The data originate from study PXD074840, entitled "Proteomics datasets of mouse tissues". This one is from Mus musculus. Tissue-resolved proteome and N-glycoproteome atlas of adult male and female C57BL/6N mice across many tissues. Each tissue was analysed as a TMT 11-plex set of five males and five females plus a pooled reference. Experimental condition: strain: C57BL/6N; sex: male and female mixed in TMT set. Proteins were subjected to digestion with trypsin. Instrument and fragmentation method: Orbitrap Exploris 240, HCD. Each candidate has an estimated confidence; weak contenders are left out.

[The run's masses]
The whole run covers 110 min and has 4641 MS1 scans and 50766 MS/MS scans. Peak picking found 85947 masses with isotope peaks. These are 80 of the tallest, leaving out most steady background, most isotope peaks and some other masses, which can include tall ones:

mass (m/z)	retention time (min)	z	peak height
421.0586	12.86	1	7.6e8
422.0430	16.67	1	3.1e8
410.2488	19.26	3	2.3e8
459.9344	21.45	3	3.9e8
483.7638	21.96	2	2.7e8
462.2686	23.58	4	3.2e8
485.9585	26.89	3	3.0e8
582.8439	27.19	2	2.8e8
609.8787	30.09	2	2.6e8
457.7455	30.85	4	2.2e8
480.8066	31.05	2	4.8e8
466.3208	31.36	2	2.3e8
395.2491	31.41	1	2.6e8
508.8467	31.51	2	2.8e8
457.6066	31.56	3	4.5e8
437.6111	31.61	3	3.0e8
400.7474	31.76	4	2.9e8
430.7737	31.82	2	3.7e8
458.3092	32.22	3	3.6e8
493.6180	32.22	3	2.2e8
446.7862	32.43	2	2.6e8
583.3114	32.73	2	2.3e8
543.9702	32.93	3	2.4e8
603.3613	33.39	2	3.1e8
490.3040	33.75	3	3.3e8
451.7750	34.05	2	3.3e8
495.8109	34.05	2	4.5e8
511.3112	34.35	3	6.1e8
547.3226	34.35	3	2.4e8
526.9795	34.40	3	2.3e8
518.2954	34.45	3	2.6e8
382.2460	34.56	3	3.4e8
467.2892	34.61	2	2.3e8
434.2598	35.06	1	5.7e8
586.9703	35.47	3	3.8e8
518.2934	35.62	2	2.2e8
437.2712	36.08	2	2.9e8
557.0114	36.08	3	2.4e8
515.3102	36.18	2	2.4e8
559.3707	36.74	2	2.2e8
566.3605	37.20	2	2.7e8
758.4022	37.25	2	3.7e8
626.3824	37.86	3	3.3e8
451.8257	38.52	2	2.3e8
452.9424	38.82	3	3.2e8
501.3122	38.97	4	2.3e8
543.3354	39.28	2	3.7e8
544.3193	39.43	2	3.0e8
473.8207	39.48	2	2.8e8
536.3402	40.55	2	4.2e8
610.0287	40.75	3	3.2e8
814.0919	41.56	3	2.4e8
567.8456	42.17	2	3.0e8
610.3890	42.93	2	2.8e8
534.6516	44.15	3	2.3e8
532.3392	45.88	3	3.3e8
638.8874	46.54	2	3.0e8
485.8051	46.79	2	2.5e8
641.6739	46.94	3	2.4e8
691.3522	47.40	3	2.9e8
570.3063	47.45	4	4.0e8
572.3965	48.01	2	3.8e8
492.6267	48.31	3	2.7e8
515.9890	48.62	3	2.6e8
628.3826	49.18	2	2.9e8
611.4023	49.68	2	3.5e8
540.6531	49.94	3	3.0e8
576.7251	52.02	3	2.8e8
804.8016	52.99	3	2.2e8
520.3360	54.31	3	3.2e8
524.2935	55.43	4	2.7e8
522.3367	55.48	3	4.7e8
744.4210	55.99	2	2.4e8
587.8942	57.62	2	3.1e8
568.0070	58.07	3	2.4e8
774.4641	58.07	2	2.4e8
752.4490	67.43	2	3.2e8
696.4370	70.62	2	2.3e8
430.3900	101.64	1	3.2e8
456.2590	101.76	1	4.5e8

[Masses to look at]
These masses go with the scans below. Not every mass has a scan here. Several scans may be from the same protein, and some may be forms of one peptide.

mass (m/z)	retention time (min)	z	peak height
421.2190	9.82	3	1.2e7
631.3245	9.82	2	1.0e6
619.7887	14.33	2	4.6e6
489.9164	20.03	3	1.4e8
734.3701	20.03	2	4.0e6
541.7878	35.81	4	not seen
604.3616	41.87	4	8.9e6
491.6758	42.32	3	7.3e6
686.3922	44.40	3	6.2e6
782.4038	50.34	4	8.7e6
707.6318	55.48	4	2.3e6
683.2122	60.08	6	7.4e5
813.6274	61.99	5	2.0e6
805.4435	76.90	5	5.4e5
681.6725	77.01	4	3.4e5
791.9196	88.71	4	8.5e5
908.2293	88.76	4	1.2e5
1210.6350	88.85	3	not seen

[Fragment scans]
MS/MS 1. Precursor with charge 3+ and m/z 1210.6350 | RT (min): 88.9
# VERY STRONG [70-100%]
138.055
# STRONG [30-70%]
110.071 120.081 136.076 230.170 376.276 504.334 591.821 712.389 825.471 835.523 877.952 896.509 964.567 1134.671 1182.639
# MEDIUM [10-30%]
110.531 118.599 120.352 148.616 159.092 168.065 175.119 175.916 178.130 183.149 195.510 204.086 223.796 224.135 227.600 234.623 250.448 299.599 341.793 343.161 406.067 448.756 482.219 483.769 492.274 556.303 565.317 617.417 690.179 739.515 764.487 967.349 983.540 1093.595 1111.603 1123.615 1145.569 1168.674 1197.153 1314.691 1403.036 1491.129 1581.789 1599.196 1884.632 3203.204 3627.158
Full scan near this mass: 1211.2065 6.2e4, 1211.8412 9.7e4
Sequence: [+229.1629]-TAYFLASQAMVDNLALQDGQEGIEAFIQK[+229.1629]
How sure: 99%
Fragment assignments:
376.276 y1
896.509 b6
825.471 b5
504.334 y2
835.523 y5
1182.639 b9
230.170 tag ion
120.081 imm F
1134.671 y8
136.076 imm Y
964.567 y6
712.389 b4
764.487 y4
983.540 b7
1111.603 b8
1093.595 b8-H2O
617.417 y3
565.317 b3
343.161 int. DNL

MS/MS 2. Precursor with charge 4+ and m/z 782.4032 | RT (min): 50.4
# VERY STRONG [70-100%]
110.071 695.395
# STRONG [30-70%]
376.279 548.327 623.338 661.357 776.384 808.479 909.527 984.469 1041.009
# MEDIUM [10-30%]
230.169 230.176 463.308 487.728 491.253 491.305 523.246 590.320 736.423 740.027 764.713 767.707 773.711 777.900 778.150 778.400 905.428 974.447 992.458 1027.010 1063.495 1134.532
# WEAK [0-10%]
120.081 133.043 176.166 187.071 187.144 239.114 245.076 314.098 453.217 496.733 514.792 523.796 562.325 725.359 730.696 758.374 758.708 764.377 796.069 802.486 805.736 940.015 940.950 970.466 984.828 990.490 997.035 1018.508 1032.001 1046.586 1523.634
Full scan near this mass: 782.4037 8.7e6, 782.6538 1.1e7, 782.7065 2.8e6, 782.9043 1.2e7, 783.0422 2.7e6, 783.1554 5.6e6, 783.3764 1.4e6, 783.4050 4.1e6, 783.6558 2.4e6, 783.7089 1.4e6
Sequence: [+229.1629]-TC[+57.0215]VADESAANC[+57.0215]DK[+229.1629]SLHTLFGDK[+229.1629]
How sure: 99%
Fragment assignments:
110.071 imm H
695.395 y4
548.327 y3
776.384 b5
808.479 y5
376.279 y1
909.527 y6
984.469 b14(2+)
661.357 b4
1041.009 b15(2+)
590.320 b3
905.428 b6
778.400 precursor-NH3(4+) iso1
992.458 b7
1063.495 b8
230.169 tag ion
778.150 precursor-NH3(4+)
974.447 b7-H2O
740.027 b16(3+)
773.711 b17(3+)
491.253 b2
1134.532 b9
777.900 precursor-H2O(4+)
491.305 y2
1046.586 y7
514.792 y7-H2O(2+)
940.950 b13(2+)
239.114 int. HT
133.043 imm C(cam)
997.035 y13(2+)
1032.001 b15-H2O(2+)
245.076 int. DE
120.081 imm F
802.486 y10(2+)
1523.634 b12
562.325 a3
758.374 b5-H2O
940.015 y12(2+)
523.796 y7(2+)
187.071 int. AD

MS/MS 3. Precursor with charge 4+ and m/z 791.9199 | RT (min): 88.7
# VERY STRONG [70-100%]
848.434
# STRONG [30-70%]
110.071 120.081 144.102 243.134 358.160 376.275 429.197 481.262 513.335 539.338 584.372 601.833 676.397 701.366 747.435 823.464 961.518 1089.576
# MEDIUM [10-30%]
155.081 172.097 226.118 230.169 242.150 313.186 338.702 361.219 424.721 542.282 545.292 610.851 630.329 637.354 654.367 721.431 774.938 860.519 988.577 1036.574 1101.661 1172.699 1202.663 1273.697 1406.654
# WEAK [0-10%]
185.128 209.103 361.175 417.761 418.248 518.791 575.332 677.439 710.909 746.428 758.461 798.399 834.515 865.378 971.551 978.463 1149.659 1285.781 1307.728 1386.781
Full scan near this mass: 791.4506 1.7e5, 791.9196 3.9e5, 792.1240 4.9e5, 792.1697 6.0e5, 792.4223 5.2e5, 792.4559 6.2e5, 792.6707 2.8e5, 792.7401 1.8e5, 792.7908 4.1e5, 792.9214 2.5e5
Sequence: unassigned

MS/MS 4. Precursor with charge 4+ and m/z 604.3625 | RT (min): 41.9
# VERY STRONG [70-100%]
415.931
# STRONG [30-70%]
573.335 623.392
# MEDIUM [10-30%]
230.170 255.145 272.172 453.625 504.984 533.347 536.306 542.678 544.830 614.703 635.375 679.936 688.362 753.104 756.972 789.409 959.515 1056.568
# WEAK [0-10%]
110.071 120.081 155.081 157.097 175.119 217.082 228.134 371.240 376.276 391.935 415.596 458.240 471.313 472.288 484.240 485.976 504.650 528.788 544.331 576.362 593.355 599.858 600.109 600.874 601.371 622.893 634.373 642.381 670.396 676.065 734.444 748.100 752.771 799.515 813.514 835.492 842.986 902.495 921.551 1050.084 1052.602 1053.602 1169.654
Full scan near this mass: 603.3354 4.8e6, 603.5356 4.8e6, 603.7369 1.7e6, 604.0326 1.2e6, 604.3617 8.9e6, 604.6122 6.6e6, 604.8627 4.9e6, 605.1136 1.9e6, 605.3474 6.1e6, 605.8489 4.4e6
Sequence: [+229.1629]-K[+229.1629]GEK[+229.1629]DIPGLTDTTVPR
How sure: 99%
Fragment assignments:
415.931 b5(3+)
573.335 y5
623.392 b5(2+)
504.984 b8(3+)
1056.568 y10
688.362 y6
789.409 y7
614.703 b11(3+)
453.625 b6(3+)
756.972 b8(2+)
255.145 y2-NH3
679.936 b6(2+)
959.515 y9
272.172 y2
542.678 b9(3+)
230.170 tag ion
472.288 y4
600.109 precursor-NH3(4+)
1169.654 y11
544.331 int. GEK[+229.1629]
599.858 precursor-H2O(4+)
371.240 y3
155.081 int. PG
175.119 y1
576.362 b10(3+)
813.514 b9(2+)
228.134 y4-NH3(2+)
528.788 y10(2+)
902.495 y8
921.551 b11(2+)
485.976 b7(3+)
217.082 int. TD
484.240 int. PGLTD

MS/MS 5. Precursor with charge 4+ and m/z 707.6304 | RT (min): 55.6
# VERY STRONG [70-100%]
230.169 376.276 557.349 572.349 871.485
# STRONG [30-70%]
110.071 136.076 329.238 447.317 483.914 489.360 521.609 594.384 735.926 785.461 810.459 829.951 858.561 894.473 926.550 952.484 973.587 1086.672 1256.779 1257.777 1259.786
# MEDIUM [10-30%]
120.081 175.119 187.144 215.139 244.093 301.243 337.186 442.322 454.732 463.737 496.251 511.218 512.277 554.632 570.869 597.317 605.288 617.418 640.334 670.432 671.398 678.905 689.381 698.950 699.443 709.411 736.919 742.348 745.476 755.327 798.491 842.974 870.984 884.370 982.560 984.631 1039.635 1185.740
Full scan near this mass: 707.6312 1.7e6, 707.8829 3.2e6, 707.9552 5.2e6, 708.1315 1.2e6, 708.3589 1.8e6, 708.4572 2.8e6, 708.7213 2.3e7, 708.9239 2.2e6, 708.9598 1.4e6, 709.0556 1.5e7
Sequence: [+229.1629]-C[+57.0215]SYDEHAK[+229.1629]LVQEVTDFAK[+229.1629]
How sure: 99%
Fragment assignments:
230.169 tag ion
376.276 y1
110.071 imm H
136.076 imm Y
483.914 b8(3+)
521.609 b9(3+)
447.317 y2
594.384 y3
810.459 y5
755.327 b4
120.081 imm F
884.370 b5
709.411 y4
597.317 b11(3+)
511.218 b6(2+)
554.632 b10(3+)
640.334 b12(3+)
Another precursor seems to contribute: [+229.1629]-VLDLQQIK[+229.1629] (2+), giving b2 442.322, y2 489.360, b3 557.349, y3 617.418, b4 670.432, y4 745.476, b5 798.491, y5 858.561, b6 926.550, y6 973.587, b7 1039.635, y7 1086.672

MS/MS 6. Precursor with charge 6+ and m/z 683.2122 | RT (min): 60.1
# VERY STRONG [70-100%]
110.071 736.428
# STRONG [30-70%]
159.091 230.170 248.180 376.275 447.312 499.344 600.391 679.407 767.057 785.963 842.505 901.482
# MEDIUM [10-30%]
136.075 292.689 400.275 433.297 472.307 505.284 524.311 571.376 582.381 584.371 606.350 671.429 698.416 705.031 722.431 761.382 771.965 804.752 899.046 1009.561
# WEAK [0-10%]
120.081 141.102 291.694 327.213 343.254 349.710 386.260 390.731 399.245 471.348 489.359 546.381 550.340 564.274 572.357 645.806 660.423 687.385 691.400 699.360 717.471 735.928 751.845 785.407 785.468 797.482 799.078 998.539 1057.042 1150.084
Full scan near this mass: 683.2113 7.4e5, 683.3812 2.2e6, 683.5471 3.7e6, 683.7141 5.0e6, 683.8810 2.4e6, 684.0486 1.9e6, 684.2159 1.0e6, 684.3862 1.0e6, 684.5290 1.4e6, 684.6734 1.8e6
Sequence: not identified

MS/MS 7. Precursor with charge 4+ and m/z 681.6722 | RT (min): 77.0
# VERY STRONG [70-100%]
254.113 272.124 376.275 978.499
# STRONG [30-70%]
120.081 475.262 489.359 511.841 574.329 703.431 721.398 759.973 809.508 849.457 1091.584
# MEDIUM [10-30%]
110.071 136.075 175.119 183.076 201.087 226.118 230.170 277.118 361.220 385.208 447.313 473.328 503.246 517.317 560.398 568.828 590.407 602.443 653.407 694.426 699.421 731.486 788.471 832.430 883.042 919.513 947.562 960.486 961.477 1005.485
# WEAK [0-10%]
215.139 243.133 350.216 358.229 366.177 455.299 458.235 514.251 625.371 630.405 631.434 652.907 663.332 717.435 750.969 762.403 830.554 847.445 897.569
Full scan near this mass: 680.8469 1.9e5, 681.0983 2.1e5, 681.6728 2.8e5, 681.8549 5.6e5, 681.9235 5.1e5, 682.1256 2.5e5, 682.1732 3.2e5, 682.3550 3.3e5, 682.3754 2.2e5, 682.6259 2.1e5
Sequence: [+229.1629]-GAPPK[+229.1629]IPGGATLVFEVELLK[+229.1629]
How sure: 99%
Fragment assignments:
376.275 y1
120.081 imm F
759.973 b12(2+)
489.359 y2
809.508 b13(2+)
703.431 b11(2+)
511.841 b6(2+)
230.170 tag ion
602.443 y3
947.562 b15(2+)
694.426 b11-H2O(2+)
731.486 y4
653.407 b10(2+) iso1
883.042 b14(2+)
652.907 b10(2+)
750.969 b12-H2O(2+)
830.554 y5
455.299 b5(2+)
358.229 b2

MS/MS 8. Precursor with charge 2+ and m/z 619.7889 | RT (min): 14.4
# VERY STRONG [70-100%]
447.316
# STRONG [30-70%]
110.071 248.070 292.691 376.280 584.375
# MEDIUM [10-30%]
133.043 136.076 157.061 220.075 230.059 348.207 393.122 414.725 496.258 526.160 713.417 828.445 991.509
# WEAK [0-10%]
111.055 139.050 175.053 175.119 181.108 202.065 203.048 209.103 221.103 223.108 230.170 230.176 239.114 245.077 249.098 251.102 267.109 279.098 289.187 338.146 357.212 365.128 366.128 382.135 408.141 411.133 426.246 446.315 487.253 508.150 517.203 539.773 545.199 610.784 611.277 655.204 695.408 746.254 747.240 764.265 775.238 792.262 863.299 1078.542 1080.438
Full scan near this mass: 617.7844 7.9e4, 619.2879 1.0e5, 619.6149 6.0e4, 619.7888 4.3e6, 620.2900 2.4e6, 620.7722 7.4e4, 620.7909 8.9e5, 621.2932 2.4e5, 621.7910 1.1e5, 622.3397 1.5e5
Sequence: C[+57.0215]SYDEHAK[+229.1629]
How sure: 99%
Fragment assignments:
447.316 y2
584.375 y3
376.280 y1
110.071 imm H
248.070 b2
220.075 a2
828.445 y5
136.076 imm Y
713.417 y4
393.122 b3-H2O
133.043 a1
348.207 y4-H2O(2+)
230.059 b2-H2O
526.160 b4
496.258 y6(2+)
414.725 y5(2+)
991.509 y6
411.133 b3
539.773 y7(2+)
267.109 int. EH
695.408 y4-H2O
764.265 a6
611.277 precursor-NH3(2+)
230.170 tag ion
223.108 int. SY-CO
357.212 y4(2+)
279.098 int. YD
251.102 int. SY
249.098 int. EH-H2O
382.135 int. DEH
792.262 b6
209.103 int. HA
366.128 int. SYD
508.150 b4-H2O
610.784 precursor-H2O(2+)
245.077 int. DE
863.299 b7
545.199 int. YDEH
1078.542 y7
655.204 b5
408.141 int. YDE
487.253 y6-H2O(2+)
338.146 int. EHA
239.114 int. EH-CO
181.108 int. HA-CO

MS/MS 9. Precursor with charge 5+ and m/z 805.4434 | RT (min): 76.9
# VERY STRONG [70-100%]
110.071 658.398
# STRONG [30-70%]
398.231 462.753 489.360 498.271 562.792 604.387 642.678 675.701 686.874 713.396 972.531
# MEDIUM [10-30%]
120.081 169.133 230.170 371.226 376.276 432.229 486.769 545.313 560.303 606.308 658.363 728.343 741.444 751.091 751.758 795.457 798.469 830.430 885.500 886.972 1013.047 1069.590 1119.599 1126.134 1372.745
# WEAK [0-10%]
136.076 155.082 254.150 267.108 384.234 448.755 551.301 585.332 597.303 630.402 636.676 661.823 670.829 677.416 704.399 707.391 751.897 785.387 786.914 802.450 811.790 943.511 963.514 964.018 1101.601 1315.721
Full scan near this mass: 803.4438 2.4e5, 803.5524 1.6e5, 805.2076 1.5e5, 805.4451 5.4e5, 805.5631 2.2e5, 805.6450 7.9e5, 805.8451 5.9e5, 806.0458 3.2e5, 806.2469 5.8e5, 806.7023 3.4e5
Sequence: [+229.1629]-SDILHEAESEDLK[+229.1629]VIIISAEGPVFSSGHDLK[+229.1629]
How sure: 99%
Fragment assignments:
110.071 imm H
658.398 b4
462.753 b6(2+)
675.701 b14(3+)
642.678 b13(3+)
398.231 b5(2+)
972.531 y7
686.874 y11(2+)
489.360 y2
498.271 b7(2+)
604.387 y3
562.792 b8(2+)
713.396 b15(3+)
1119.599 y8
376.276 y1
545.313 b3
885.500 y6
432.229 b2
230.170 tag ion
120.081 imm F
798.469 y5
560.303 y8(2+)
728.343 b11(2+)
830.430 y14(2+)
751.091 b16(3+)
1069.590 b15(2+)
741.444 y4
486.769 y7(2+)
658.363 y10(2+)
371.226 y4(2+)
606.308 b9(2+)
1126.134 b16(2+)
1013.047 b14(2+)
1372.745 y11
886.972 y15(2+)
795.457 b5
786.914 y13(2+)
1315.721 y10
964.018 b13(2+) iso1
670.829 b10(2+)
661.823 b10-H2O(2+)
551.301 y8-H2O(2+)
630.402 a4
943.511 y16(2+)
155.082 int. GP
267.108 int. HE
597.303 b9-H2O(2+)
254.150 int. GPV
963.514 b13(2+)

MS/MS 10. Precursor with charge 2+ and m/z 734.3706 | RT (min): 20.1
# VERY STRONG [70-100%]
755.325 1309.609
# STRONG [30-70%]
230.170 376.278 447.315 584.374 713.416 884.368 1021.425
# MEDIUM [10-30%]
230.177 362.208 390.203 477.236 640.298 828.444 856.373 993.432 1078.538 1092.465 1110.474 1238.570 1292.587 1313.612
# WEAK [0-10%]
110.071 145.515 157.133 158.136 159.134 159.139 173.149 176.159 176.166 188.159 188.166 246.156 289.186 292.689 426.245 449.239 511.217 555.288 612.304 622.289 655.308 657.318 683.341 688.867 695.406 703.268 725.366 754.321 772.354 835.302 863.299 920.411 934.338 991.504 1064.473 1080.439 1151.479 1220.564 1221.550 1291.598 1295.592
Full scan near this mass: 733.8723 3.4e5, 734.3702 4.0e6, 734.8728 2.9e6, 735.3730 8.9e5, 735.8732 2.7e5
Compared with scan 8, the neutral mass is about 229.16 Da heavier. Shared peaks include scan 8's y1, y2, y3, y4, y5, y6 and y7. Shifted by that mass: that scan's b2 to 477.236, b3 to 640.298, b4 to 755.325, b5 to 884.368, b6 to 1021.425.
Sequence: [+229.1629]-C[+57.0215]SYDEHAK[+229.1629]
How sure: 99%
Fragment assignments:
755.325 b4
884.368 b5
713.416 y4
1021.425 b6
584.374 y3
447.315 y2
230.170 tag ion
376.278 y1
390.203 b1
1092.465 b7
1078.538 y7
993.432 a6
828.444 y5
477.236 b2
362.208 a1
856.373 a5
640.298 b3
991.504 y6
725.366 precursor-H2O(2+)
110.071 imm H
695.406 y4-H2O
612.304 a3
449.239 a2
1064.473 a7
511.217 b6(2+)
622.289 b3-H2O

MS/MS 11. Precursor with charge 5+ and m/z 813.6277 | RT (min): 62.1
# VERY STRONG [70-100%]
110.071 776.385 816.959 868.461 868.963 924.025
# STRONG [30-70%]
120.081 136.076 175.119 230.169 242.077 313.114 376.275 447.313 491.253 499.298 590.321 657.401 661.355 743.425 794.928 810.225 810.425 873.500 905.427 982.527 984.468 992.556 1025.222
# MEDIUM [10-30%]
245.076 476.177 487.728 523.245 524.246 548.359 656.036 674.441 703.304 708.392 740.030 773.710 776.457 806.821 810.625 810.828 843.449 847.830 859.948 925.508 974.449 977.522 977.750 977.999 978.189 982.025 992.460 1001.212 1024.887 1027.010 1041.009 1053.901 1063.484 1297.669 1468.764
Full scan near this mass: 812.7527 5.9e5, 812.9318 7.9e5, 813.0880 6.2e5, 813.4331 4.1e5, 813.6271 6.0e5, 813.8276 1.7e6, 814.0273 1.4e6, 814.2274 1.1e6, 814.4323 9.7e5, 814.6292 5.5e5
Against scan 2, the neutral mass is about 937.52 Da heavier. Shared peaks include scan 2's b5, b6, b7, b8, b14(2+), b15(2+), b16(3+) and b17(3+). Moved by the same mass, divided by the ion's charge: that scan's y7(2+) to 992.556 (y15(2+) here).
Sequence: [+229.1629]-TC[+57.0215]VADESAANC[+57.0215]DK[+229.1629]SLHTLFGDK[+229.1629]LC[+57.0215]AIPNLR
How sure: 99%
Fragment assignments:
110.071 imm H
924.025 y14(2+)
816.959 y12(2+)
776.385 b5
657.401 y9(2+)
873.500 y13(2+)
810.225 precursor-NH3(5+)
661.355 b4
230.169 tag ion
590.321 b3
810.425 precursor-NH3(5+) iso1
743.425 y11(2+)
120.081 imm F
905.427 b6
499.298 y4
491.253 b2
175.119 y1
992.556 y15(2+)
1025.222 y23(3+) iso1
984.468 b14(2+)
1041.009 b15(2+)
977.522 y21(3+)
1001.212 y22(3+)
810.625 precursor-NH3(5+) iso2
992.460 b7
245.076 int. DE
974.449 b7-H2O
1063.484 b8
810.828 precursor-NH3(5+) iso3
847.830 y18(3+)
843.449 y7
1024.887 y23(3+)
1053.901 y24(3+)
773.710 b17(3+)
740.030 b16(3+)

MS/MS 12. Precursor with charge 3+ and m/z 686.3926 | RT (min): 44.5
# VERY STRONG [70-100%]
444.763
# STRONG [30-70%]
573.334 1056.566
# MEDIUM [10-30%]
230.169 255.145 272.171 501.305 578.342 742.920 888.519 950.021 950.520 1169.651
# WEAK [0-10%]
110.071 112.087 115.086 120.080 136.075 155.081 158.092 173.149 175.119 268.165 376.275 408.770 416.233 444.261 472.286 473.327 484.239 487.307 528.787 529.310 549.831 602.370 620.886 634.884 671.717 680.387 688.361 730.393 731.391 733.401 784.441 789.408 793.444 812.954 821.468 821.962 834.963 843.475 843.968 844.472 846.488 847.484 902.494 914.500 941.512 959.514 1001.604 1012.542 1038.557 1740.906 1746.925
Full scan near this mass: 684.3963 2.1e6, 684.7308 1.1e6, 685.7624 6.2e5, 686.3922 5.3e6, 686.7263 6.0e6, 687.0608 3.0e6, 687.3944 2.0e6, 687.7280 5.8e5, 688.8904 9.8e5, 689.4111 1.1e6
Compared with scan 4, the neutral mass is about 357.26 Da lighter. Recurring here: that scan's y5, y6, y7, y8, y9, y10, y10(2+) and y11. Moved by the same mass, divided by the ion's charge: scan 4's b5(2+) to 444.763 (b4(2+) here), b6(2+) to 501.305 (b5(2+) here), b8(2+) to 578.342 (b7(2+) here), b9(2+) to 634.884 (b8(2+) here), b11(2+) to 742.920 (b10(2+) here).
Sequence: [+229.1629]-GEK[+229.1629]DIPGLTDTTVPR
How sure: 99%
Fragment assignments:
444.763 b4(2+)
1056.566 y10
573.334 y5
501.305 b5(2+)
1169.651 y11
230.169 tag ion
742.920 b10(2+)
888.519 b4
255.145 y2-NH3
272.171 y2
578.342 b7(2+)
959.514 y9
634.884 b8(2+)
834.963 b12-H2O(2+)
789.408 y7
175.119 y1
1001.604 b5
688.361 y6
487.307 int. EK[+229.1629]
844.472 b12(2+) iso1
784.441 b11-H2O(2+)
155.081 int. PG
941.512 y9-H2O
902.494 y8
549.831 b6(2+)
680.387 precursor-H2O(3+)
793.444 b11(2+)
484.239 int. PGLTD
843.968 b12(2+)
416.233 b2
158.092 y1-NH3
472.286 y4
528.787 y10(2+)
812.954 y13-NH3(2+)
268.165 int. IPG
1038.557 y10-H2O
112.087 imm R-NH3
821.468 y13(2+)

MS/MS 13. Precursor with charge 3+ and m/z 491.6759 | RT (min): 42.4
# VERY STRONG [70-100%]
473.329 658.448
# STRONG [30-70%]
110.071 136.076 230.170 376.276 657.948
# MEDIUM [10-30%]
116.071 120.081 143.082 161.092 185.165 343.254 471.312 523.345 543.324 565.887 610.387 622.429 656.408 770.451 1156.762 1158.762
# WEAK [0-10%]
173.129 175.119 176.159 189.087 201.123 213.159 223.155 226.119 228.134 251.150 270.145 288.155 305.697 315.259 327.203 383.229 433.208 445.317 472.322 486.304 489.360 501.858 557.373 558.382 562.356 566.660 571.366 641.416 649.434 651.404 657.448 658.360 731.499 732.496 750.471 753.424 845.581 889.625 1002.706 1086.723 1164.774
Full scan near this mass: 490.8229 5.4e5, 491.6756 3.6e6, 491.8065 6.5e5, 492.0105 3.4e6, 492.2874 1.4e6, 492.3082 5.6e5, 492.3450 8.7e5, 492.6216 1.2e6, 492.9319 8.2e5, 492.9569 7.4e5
Sequence: [+229.1629]-LQIGVK[+229.1629]K[+229.1629]
How sure: 85%
Next best: [+229.1629]-IQIGVK[+229.1629]K[+229.1629] (confidence 5%)
These differ only by I and L, which have the same mass.
Fragment assignments (best match):
230.170 tag ion
376.276 y1
343.254 b1
565.887 y6(2+)
471.312 b2
315.259 a1
445.317 y4(2+)
501.858 y5(2+)
889.625 y4
557.373 y6-NH3(2+)
641.416 b4
1002.706 y5

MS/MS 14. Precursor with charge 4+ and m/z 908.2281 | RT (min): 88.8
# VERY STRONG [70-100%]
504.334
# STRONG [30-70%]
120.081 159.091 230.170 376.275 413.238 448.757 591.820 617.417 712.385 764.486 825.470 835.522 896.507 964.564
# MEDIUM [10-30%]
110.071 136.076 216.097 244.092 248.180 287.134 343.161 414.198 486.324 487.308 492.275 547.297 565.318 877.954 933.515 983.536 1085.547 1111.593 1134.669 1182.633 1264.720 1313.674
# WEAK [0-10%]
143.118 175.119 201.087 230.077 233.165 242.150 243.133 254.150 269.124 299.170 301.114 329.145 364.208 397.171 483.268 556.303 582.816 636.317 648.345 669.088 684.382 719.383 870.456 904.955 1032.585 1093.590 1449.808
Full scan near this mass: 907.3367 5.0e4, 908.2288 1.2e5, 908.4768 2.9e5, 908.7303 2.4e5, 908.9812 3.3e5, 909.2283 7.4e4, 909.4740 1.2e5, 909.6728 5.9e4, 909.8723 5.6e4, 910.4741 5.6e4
The same neutral mass as scan 1, at another charge and at about the same time. Recurring here: scan 1's b9, y1, y2, y3, y4, y5, y6 and y8.
Sequence: [+229.1629]-TAYFLASQAMVDNLALQDGQEGIEAFIQK[+229.1629]
How sure: 99%
Fragment assignments:
504.334 y2
376.275 y1
712.385 b4
617.417 y3
825.470 b5
896.507 b6
764.486 y4
120.081 imm F
835.522 y5
964.564 y6
230.170 tag ion
1182.633 b9
565.318 b3
487.308 y2-NH3
287.134 int. ASQ
1111.593 b8
983.536 b7
216.097 int. SQ
1134.669 y8
1313.674 b10
136.076 imm Y
343.161 int. DNL
244.092 int. QD
414.198 int. DNLA
486.324 y2-H2O
230.077 int. DN
1093.590 b8-H2O
201.087 int. EA
329.145 int. VDN
243.133 int. IE
269.124 int. ASQ-H2O
299.170 int. NLA
301.114 int. QDG
242.150 int. LQ

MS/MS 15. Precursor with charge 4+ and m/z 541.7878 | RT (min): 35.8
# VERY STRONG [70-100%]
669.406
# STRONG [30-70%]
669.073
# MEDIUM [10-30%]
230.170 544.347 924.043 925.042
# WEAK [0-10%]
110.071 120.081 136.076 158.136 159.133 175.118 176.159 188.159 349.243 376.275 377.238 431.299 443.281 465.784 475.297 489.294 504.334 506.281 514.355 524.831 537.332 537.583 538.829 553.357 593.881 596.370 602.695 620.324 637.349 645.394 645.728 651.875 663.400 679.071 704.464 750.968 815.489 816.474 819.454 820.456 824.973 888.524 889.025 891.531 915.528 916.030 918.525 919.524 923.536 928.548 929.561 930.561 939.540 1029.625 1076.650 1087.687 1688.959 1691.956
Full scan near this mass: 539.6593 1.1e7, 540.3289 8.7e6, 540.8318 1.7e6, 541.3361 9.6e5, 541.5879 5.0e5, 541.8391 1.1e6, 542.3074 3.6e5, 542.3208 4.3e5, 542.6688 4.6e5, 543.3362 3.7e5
Sequence: unknown

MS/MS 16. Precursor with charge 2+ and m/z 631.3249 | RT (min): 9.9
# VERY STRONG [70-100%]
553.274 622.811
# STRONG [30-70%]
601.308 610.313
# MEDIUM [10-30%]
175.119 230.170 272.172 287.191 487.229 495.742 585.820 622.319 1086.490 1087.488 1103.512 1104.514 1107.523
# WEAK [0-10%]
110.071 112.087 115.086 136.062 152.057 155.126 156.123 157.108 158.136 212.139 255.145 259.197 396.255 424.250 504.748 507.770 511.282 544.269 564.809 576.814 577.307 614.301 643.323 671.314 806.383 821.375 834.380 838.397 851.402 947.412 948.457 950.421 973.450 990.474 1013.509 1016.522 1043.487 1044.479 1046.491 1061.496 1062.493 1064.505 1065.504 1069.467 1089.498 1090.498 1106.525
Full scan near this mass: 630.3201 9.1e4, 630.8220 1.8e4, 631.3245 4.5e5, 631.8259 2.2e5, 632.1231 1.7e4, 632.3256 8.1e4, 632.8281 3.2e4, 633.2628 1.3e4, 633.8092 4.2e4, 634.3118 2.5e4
Sequence: [+229.1629]-GHSC[+57.0215]YRPR
How sure: 99%
Fragment assignments:
622.811 precursor-NH3(2+)
272.172 y2
230.170 tag ion
622.319 precursor-H2O(2+)
175.119 y1
495.742 b6(2+)
487.229 b6-NH3(2+)
287.191 b1
424.250 b2
255.145 y2-NH3
973.450 b6-NH3
112.087 imm R-NH3
110.071 imm H
396.255 a2
834.380 b5
990.474 b6
511.282 b3
671.314 b4
821.375 y6-NH3
838.397 y6
544.269 b7(2+)
157.108 y1-H2O
259.197 a1
806.383 a5

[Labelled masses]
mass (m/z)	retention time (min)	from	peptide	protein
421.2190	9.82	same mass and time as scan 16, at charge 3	[+229.1629]-GHSC[+57.0215]YRPR	Rps6
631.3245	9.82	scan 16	[+229.1629]-GHSC[+57.0215]YRPR	Rps6
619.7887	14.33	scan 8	C[+57.0215]SYDEHAK[+229.1629]	Alb
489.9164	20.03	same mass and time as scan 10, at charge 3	[+229.1629]-C[+57.0215]SYDEHAK[+229.1629]	Alb
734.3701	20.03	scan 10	[+229.1629]-C[+57.0215]SYDEHAK[+229.1629]	Alb
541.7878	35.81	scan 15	unknown	-
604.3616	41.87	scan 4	[+229.1629]-K[+229.1629]GEK[+229.1629]DIPGLTDTTVPR	Rps6
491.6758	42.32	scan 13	[+229.1629]-LQIGVK[+229.1629]K[+229.1629]	Fkbp2 (or a close relative)
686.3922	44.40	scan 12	[+229.1629]-GEK[+229.1629]DIPGLTDTTVPR	Rps6
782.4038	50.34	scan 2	[+229.1629]-TC[+57.0215]VADESAANC[+57.0215]DK[+229.1629]SLHTLFGDK[+229.1629]	Alb
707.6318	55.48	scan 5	[+229.1629]-C[+57.0215]SYDEHAK[+229.1629]LVQEVTDFAK[+229.1629]	Alb
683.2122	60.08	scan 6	unknown	-
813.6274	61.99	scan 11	[+229.1629]-TC[+57.0215]VADESAANC[+57.0215]DK[+229.1629]SLHTLFGDK[+229.1629]LC[+57.0215]AIPNLR	Alb
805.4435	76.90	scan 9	[+229.1629]-SDILHEAESEDLK[+229.1629]VIIISAEGPVFSSGHDLK[+229.1629]	Echdc3
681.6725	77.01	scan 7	[+229.1629]-GAPPK[+229.1629]IPGGATLVFEVELLK[+229.1629]	Fkbp2
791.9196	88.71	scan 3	unknown	-
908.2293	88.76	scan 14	[+229.1629]-TAYFLASQAMVDNLALQDGQEGIEAFIQK[+229.1629]	Echdc3
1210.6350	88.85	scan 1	[+229.1629]-TAYFLASQAMVDNLALQDGQEGIEAFIQK[+229.1629]	Echdc3

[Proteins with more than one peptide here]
- Scans 1, 9 and 14: 2 peptides of Enoyl-CoA hydratase domain-containing protein 3, mitochondrial (Echdc3, Q9D7J9). These scans cover residues 80-110 and 265-293 of its 300 residues.
- Scans 2, 5, 8, 10 and 11: 4 peptides of Albumin (Alb, P07724). These scans cover residues 58-105 of its 608 residues.
- Scans 4, 12 and 16: 3 peptides of Small ribosomal subunit protein eS6 (Rps6, P62754). These scans cover residues 80-87 and 116-131 of its 249 residues.
- Scans 7 and 13: 2 peptides of Peptidyl-prolyl cis-trans isomerase FKBP2 (Fkbp2, P45878). These scans cover residues 29-35 and 114-133 of its 140 residues. 1 of the peptides could also come from a close relative.